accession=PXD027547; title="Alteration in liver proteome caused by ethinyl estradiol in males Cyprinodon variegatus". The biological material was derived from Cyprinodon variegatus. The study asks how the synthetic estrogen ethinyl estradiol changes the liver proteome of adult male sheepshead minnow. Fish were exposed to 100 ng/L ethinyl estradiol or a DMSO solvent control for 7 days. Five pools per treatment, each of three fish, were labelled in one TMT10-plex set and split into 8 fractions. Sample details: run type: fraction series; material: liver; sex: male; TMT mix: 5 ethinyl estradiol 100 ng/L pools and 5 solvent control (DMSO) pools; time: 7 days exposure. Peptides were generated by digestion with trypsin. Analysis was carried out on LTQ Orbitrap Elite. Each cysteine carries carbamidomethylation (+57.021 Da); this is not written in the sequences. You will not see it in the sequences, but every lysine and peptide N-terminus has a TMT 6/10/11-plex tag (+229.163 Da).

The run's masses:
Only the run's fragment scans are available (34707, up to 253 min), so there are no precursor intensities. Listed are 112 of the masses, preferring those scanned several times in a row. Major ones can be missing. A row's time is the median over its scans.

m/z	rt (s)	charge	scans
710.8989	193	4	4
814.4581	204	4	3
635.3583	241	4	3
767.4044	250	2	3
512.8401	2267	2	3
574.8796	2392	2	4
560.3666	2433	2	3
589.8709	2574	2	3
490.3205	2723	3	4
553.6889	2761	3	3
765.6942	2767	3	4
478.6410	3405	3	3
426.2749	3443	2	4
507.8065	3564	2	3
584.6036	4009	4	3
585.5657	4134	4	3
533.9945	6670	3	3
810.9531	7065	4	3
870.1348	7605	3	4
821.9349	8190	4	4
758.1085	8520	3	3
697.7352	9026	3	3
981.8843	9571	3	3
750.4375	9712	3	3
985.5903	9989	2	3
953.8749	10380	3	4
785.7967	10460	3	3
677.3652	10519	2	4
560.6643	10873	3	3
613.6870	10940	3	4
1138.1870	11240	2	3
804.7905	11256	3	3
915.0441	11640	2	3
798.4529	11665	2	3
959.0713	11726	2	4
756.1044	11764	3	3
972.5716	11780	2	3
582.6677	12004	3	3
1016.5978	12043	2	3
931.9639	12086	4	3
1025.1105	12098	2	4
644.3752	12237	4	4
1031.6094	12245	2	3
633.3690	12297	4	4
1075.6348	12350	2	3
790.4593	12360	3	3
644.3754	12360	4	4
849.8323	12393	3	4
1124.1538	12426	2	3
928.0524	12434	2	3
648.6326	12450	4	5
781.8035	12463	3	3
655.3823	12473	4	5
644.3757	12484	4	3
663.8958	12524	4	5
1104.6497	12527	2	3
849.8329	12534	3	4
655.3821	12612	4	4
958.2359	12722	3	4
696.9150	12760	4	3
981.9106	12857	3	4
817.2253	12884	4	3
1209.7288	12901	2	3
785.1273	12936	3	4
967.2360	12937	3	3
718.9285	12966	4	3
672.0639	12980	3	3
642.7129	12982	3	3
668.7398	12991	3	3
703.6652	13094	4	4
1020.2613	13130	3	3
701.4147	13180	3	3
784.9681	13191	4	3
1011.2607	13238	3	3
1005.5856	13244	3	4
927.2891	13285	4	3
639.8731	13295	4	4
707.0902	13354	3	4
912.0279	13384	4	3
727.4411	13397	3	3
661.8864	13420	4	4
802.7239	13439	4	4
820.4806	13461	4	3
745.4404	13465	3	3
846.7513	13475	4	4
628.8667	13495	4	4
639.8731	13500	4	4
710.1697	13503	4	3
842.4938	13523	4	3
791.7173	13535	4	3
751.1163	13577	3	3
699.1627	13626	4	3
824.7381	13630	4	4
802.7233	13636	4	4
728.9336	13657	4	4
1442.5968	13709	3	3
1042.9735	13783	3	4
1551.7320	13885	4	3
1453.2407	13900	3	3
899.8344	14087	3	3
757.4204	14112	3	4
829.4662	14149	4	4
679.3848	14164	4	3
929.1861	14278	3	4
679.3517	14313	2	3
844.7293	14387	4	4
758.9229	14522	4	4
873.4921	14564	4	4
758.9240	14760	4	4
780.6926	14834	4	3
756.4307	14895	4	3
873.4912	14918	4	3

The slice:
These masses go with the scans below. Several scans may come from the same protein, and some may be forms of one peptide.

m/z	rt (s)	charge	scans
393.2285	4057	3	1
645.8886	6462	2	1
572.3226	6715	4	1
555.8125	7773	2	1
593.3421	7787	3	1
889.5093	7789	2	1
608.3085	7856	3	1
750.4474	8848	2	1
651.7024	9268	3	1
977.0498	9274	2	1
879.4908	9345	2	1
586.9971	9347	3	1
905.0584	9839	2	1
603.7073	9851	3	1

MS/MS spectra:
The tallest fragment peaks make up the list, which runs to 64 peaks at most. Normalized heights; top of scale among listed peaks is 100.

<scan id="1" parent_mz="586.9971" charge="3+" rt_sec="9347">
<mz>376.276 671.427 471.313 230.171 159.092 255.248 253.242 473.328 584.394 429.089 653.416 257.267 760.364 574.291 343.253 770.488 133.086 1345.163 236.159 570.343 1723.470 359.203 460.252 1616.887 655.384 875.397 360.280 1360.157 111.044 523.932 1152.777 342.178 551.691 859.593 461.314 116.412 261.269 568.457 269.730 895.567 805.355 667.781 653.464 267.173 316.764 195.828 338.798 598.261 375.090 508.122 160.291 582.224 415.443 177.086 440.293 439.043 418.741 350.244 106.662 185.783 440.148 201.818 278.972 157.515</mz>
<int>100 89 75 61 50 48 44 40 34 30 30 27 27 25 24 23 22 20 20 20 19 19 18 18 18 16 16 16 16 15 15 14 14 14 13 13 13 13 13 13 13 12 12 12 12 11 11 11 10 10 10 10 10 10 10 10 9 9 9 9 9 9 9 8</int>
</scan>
Best candidate: LQLSVLDWNTPSR via the M+1 peak
Probability: 99%
Competing matches: none found
Source protein: Spermidine/spermine N1-acetyltransferase family member 2b (A0A3Q2D3M2)
Identified fragments:
159.092 imm. W
230.171 whole tag
342.178 y3-NH3
343.253 b1
359.203 y3
460.252 y4
471.313 b2
574.291 y5
584.394 b3
653.416 b4-H2O
671.427 b4
760.364 y6
770.488 b5
875.397 y7

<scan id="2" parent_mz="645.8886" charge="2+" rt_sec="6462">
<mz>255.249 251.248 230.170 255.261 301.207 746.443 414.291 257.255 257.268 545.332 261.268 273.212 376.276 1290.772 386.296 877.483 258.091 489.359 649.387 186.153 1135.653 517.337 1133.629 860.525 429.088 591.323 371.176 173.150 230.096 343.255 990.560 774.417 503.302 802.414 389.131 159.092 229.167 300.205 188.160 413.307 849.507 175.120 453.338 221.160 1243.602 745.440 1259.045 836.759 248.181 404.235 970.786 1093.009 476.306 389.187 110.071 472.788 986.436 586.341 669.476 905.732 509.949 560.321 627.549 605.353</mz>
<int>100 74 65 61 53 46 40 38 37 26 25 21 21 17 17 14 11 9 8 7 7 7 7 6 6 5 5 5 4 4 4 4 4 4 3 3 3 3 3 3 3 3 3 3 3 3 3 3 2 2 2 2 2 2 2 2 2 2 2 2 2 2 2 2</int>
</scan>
Best candidate: AIMPCIK
Probability: 99%
Competing matches: none found
Source protein: RNA helicase (A0A3Q2EFN2)
Identified fragments:
230.170 whole tag
273.212 a1
301.207 b1
371.176 int PCI
376.276 y1
386.296 a2
389.131 int MPC
414.291 b2
489.359 y2
517.337 a3
545.332 b3
649.387 y3
746.443 y4
774.417 a5
802.414 b5
877.483 y5
990.560 y6
1290.772 prec

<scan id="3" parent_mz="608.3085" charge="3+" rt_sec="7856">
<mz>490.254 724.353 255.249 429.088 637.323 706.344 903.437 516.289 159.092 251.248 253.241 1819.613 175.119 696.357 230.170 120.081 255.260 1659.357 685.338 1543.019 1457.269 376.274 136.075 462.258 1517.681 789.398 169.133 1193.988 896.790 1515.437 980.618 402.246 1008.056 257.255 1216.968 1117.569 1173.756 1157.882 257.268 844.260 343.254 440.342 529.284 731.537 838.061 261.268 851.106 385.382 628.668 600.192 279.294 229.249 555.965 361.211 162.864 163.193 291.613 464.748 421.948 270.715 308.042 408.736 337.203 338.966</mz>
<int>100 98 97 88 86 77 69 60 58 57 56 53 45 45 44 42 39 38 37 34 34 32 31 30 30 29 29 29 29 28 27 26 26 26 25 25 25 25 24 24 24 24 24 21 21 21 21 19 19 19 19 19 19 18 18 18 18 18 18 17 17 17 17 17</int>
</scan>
Best candidate: MEFSPVNSWNAGVR
Probability: 99%
Competing matches: none found
Source protein: MICOS complex subunit MIC13 (A0A3Q2EAH9)
Identified fragments:
120.081 imm. F
159.092 imm. W
175.119 y1
230.170 whole tag
361.211 b1
402.246 y4
462.258 a2
490.254 b2
516.289 y5
637.323 b3
685.338 y6-NH3
696.357 a4
706.344 b4-H2O
724.353 b4
789.398 y7
903.437 y8

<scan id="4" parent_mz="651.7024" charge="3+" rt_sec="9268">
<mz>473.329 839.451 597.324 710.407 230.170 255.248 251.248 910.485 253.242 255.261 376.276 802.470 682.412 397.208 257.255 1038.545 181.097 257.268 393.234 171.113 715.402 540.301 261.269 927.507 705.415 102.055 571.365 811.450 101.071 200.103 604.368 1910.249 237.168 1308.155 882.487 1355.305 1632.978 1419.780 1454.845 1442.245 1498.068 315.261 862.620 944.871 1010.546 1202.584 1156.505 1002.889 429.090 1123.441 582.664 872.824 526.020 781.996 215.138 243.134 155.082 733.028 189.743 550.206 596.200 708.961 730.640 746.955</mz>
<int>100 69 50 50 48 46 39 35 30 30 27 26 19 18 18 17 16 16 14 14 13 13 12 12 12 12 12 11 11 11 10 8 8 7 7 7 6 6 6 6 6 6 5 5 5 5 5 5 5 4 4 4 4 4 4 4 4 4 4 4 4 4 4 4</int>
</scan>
Best candidate: YFGLEAQLPTMPK
Probability: 99%
Competing matches: none found
Source protein: MICOS complex subunit MIC13 (A0A3Q2EAH9)
Identified fragments:
101.071 imm. Q
102.055 imm. E
171.113 int GL
200.103 int AQ
215.138 int LE-CO
230.170 whole tag
237.168 y2 2+
243.134 int LE
376.276 y1
393.234 b1
473.329 y2
540.301 b2
597.324 b3
604.368 y3
682.412 a4
705.415 y4
710.407 b4
802.470 y5
811.450 a5
839.451 b5
882.487 a6
910.485 b6
1010.546 a7
1038.545 b7

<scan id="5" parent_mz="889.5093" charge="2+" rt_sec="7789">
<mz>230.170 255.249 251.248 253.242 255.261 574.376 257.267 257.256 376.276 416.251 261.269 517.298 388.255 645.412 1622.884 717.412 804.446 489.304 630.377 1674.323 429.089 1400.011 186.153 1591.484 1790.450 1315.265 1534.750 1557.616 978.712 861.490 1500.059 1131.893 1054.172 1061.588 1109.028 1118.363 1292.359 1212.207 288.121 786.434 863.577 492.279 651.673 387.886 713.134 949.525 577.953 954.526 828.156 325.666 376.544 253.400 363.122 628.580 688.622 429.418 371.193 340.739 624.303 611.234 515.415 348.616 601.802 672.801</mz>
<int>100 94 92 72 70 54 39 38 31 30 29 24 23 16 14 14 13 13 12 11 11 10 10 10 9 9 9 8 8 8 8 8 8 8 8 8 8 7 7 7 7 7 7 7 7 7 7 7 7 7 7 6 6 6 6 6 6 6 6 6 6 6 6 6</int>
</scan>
Best candidate: WTISSLSEAPTK
Probability: 99%
Competing matches: none found
Source protein: MICOS complex subunit MIC13 (A0A3Q2EAH9)
Identified fragments:
230.170 whole tag
288.121 int SEA
376.276 y1
388.255 a1
416.251 b1
489.304 a2
517.298 b2
574.376 y3
630.377 b3
645.412 y4
717.412 b4
786.434 b5-H2O
804.446 b5
861.490 y6

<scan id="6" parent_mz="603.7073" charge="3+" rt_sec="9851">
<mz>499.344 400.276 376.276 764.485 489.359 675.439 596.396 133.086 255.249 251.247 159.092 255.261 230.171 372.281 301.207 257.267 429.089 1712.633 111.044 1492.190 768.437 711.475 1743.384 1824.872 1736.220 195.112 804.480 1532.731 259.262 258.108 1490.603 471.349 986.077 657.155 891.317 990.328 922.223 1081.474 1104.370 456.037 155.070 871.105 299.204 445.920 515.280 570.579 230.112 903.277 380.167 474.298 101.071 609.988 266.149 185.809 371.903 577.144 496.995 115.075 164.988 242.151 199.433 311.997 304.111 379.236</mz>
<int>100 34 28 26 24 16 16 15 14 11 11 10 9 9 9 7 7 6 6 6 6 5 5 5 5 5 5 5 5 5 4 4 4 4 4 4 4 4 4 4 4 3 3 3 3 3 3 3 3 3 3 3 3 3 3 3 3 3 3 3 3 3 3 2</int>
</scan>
Best candidate: AVVPPALQEWIK
Probability: 99%
Competing matches: none found
Source protein: MICOS complex subunit MIC13 (A0A3Q2EAH9)
Identified fragments:
101.071 imm. Q
159.092 imm. W
195.112 int PP
230.112 int QE-CO
230.171 whole tag
242.151 int LQ
258.108 int QE
266.149 int PPA
301.207 b1
372.281 a2
376.276 y1
379.236 int PPAL
400.276 b2
471.349 a3
489.359 y2
499.344 b3
596.396 b4
675.439 y3
764.485 b6
804.480 y4

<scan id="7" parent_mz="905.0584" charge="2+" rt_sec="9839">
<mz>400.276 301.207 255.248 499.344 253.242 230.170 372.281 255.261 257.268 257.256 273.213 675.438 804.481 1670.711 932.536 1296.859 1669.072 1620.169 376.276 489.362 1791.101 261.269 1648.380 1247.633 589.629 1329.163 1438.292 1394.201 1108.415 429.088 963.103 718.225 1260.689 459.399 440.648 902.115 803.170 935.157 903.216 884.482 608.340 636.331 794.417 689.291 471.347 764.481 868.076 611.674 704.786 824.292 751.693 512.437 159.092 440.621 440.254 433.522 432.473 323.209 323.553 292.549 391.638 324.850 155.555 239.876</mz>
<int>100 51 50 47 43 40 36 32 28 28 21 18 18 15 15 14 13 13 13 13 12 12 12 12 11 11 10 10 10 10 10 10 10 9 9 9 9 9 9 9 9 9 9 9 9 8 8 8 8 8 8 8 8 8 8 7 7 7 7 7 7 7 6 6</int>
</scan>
Same neutral mass as scan 6, at another charge and at about the same time. The peaks in common include that scan's b1, b2, b3, b6, y1, y2, y3 and y4.
Best candidate: AVVPPALQEWIK
Probability: 99%
Competing matches: none found
Source protein: MICOS complex subunit MIC13 (A0A3Q2EAH9)
Identified fragments:
159.092 imm. W
230.170 whole tag
273.213 a1
301.207 b1
372.281 a2
376.276 y1
400.276 b2
471.347 a3
489.362 y2
499.344 b3
636.331 int PPALQE
675.438 y3
764.481 b6
804.481 y4
932.536 y5

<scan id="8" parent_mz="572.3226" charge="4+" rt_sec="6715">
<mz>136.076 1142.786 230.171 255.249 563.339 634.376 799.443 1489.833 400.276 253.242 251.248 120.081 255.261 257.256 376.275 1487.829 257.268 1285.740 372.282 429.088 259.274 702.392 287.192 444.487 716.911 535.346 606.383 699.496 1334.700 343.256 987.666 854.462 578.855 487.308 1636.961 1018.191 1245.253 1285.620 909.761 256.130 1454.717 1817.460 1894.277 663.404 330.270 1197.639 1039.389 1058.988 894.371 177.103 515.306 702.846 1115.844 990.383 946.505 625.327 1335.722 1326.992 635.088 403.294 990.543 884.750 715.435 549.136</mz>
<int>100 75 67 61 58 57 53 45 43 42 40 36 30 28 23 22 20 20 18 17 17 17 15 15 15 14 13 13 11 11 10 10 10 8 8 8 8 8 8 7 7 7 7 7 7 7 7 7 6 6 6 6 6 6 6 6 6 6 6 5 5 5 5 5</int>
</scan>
Best candidate: GIYAYGFEKPSAIQQR
Probability: 99%
Competing matches: none found
Source protein: RNA helicase (A0A3Q2EFN2)
Identified fragments:
120.081 imm. F
136.076 imm. Y
230.171 whole tag
256.130 int PSA
287.192 b1
372.282 a2
400.276 b2
487.308 int EK
535.346 a3
563.339 b3
578.855 y8 2+
606.383 a4
625.327 int PSAIQQ
634.376 b4
702.392 y6
716.911 y10 2+
799.443 y7
854.462 b6
1285.740 y9
1487.829 b9
1489.833 y11

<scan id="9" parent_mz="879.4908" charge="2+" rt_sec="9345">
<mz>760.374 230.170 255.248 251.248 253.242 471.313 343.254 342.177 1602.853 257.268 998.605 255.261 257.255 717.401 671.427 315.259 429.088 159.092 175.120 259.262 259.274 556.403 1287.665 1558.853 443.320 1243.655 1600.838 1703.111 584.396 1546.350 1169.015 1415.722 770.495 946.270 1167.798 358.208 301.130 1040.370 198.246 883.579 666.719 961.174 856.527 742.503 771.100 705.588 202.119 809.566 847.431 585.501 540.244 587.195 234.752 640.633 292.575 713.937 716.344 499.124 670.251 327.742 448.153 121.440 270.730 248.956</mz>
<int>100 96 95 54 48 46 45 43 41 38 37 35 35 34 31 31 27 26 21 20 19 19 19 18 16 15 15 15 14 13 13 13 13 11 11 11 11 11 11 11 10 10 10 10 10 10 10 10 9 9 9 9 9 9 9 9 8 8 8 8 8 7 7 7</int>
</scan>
Best candidate: LQLSVLDWNTPSR
Probability: 99%
Competing matches: none found
Source protein: Spermidine/spermine N1-acetyltransferase family member 2b (A0A3Q2D3M2)
Identified fragments:
159.092 imm. W
175.120 y1
230.170 whole tag
315.259 a1
342.177 y3-NH3
343.254 b1
443.320 a2
471.313 b2
556.403 a3
584.396 b3
671.427 b4
742.503 a5
760.374 y6
770.495 b5
883.579 b6
998.605 b7
1287.665 y11
1415.722 y12

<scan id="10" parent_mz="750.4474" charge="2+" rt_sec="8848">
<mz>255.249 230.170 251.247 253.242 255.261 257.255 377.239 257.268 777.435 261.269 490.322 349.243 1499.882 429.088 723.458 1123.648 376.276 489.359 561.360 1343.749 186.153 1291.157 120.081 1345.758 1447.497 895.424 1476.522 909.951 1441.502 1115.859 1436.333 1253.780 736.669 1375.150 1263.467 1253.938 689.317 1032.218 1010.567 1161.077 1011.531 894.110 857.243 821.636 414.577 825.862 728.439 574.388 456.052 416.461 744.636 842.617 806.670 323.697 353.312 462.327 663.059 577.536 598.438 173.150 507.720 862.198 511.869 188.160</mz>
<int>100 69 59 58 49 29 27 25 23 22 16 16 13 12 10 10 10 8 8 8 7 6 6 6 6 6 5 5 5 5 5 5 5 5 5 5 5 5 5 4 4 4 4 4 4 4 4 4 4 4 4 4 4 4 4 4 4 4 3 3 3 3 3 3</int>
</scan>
Best candidate: FIATDFSLK
Probability: 99%
Competing matches: none found
Source protein: Nardilysin b (N-arginine dibasic convertase) (A0A3Q2G042)
Identified fragments:
120.081 imm. F
230.170 whole tag
349.243 a1
376.276 y1
377.239 b1
462.327 a2
489.359 y2
490.322 b2
561.360 b3
723.458 y4
777.435 b5
1010.567 y7
1011.531 b7
1123.648 y8
1499.882 prec

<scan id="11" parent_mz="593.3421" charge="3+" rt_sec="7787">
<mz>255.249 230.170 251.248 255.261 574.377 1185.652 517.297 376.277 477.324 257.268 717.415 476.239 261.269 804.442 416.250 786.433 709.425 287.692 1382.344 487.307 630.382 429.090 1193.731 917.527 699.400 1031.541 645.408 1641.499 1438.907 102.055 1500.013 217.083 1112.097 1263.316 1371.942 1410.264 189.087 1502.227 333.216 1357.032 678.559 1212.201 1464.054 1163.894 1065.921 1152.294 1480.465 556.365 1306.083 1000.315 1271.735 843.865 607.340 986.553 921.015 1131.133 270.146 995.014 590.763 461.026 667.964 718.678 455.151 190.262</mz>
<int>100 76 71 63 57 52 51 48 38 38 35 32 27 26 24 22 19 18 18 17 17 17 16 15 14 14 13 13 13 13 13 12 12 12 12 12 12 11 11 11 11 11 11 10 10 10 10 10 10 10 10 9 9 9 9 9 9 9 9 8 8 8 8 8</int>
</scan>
Same neutral mass as scan 5, in a different charge state and at about the same time. Shared peaks include that scan's b1, b2, b3, b4, b5, y1, y3 and y4.
Best candidate: WTISSLSEAPTK
Probability: 99%
Competing matches: none found
Source protein: MICOS complex subunit MIC13 (A0A3Q2EAH9)
Identified fragments:
102.055 imm. E
230.170 whole tag
270.146 int APT
287.692 y3 2+
376.277 y1
416.250 b1
477.324 y2
517.297 b2
556.365 y3-H2O
574.377 y3
630.382 b3
645.408 y4
699.400 b4-H2O
717.415 b4
786.433 b5-H2O
804.442 b5
917.527 b6
986.553 b7-H2O

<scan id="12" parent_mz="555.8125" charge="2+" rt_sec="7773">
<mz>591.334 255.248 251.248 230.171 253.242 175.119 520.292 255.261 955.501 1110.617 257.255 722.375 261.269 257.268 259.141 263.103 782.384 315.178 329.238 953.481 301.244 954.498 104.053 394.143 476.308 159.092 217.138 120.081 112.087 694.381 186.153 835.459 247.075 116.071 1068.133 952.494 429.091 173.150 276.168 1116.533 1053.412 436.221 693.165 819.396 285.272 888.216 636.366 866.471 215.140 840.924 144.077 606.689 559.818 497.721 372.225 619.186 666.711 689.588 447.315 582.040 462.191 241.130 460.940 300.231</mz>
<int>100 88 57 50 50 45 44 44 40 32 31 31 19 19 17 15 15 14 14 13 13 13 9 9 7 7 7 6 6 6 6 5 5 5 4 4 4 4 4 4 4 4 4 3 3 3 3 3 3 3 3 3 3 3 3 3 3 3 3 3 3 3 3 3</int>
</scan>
Best candidate: VFDMLTR
Probability: 98%
Competing matches: none found
Source protein: RNA helicase (A0A3Q2EFN2)
Identified fragments:
104.053 imm. M
112.087 imm. R-NH3
120.081 imm. F
175.119 y1
230.171 whole tag
259.141 y2-NH3
276.168 y2
301.244 a1
329.238 b1
372.225 y3-NH3
394.143 int FDM
476.308 b2
520.292 y4
591.334 b3
694.381 a4
722.375 b4
782.384 y6
835.459 b5
1110.617 prec

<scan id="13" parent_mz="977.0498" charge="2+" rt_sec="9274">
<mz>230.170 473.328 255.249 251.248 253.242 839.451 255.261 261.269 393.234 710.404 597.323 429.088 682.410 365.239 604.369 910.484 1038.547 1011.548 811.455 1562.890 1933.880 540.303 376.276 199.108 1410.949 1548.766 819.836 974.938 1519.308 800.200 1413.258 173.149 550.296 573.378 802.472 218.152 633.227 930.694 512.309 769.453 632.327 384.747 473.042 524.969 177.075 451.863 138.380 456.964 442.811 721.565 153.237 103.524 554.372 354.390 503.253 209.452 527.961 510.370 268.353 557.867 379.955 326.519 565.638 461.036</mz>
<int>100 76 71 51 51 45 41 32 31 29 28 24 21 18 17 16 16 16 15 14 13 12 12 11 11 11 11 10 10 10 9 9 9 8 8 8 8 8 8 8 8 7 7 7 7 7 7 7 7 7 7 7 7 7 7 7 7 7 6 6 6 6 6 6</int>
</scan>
Same neutral mass as scan 4, in a different charge state and at about the same time. Recurring here: scan 4's b4, b5, b6, b7, y1, y2, y3 and y5.
Best candidate: YFGLEAQLPTMPK
Probability: 99%
Competing matches: none found
Source protein: MICOS complex subunit MIC13 (A0A3Q2EAH9)
Identified fragments:
230.170 whole tag
365.239 a1
376.276 y1
393.234 b1
473.328 y2
512.309 a2
540.303 b2
597.323 b3
604.369 y3
682.410 a4
710.404 b4
802.472 y5
811.455 a5
839.451 b5
910.484 b6
1038.547 b7

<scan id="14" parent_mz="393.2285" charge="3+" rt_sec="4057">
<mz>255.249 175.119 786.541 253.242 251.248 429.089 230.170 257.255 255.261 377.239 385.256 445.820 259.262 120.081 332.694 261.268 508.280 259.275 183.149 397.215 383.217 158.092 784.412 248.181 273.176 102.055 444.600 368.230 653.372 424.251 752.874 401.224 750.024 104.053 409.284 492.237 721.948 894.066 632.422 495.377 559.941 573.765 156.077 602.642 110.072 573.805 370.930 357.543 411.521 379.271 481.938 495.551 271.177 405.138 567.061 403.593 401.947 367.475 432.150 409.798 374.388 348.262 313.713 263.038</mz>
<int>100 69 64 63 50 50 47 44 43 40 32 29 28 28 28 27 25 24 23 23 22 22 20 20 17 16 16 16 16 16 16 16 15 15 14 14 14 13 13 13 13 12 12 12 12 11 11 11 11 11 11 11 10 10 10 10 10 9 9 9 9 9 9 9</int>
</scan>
Best candidate: FMREPIR
Probability: 90%
Competing matches: none found
Source protein: RNA helicase (A0A3Q2EFN2)
Identified fragments:
102.055 imm. E
104.053 imm. M
120.081 imm. F
158.092 y1-NH3
175.119 y1
230.170 whole tag
271.177 y2-NH3
332.694 b3 2+
368.230 y3-NH3
377.239 b1
385.256 y3
397.215 b4 2+
401.224 y6 2+
508.280 b2
653.372 y5-NH3
784.412 y6-NH3

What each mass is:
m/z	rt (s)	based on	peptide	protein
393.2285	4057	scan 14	FMREPIR	RNA helicase (A0A3Q2EFN2)
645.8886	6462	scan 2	AIMPCIK	RNA helicase (A0A3Q2EFN2)
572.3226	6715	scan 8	GIYAYGFEKPSAIQQR	RNA helicase (A0A3Q2EFN2)
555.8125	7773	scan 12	VFDMLTR	RNA helicase (A0A3Q2EFN2)
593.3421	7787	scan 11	WTISSLSEAPTK	MICOS complex subunit MIC13 (A0A3Q2EAH9)
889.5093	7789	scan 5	WTISSLSEAPTK	MICOS complex subunit MIC13 (A0A3Q2EAH9)
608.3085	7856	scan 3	MEFSPVNSWNAGVR	MICOS complex subunit MIC13 (A0A3Q2EAH9)
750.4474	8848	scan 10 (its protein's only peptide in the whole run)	FIATDFSLK	Nardilysin b (N-arginine dibasic convertase) (A0A3Q2G042) (rests on one peptide)
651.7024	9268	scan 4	YFGLEAQLPTMPK	MICOS complex subunit MIC13 (A0A3Q2EAH9)
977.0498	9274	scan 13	YFGLEAQLPTMPK	MICOS complex subunit MIC13 (A0A3Q2EAH9)
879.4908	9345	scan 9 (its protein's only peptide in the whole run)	LQLSVLDWNTPSR	Spermidine/spermine N1-acetyltransferase family member 2b (A0A3Q2D3M2) (rests on one peptide)
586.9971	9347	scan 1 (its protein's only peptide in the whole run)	LQLSVLDWNTPSR via the M+1 peak	Spermidine/spermine N1-acetyltransferase family member 2b (A0A3Q2D3M2) (rests on one peptide)
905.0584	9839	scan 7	AVVPPALQEWIK	MICOS complex subunit MIC13 (A0A3Q2EAH9)
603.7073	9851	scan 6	AVVPPALQEWIK	MICOS complex subunit MIC13 (A0A3Q2EAH9)

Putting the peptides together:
- Scans 2, 8, 12 and 14: 4 peptides of RNA helicase (A0A3Q2EFN2). These scans cover residues 44-66, 160-166 and 225-231 of its 404 residues.
- Scans 3, 4, 5, 6, 7, 11 and 13: 4 peptides of MICOS complex subunit MIC13 (A0A3Q2EAH9). These scans cover residues 46-96 of its 113 residues.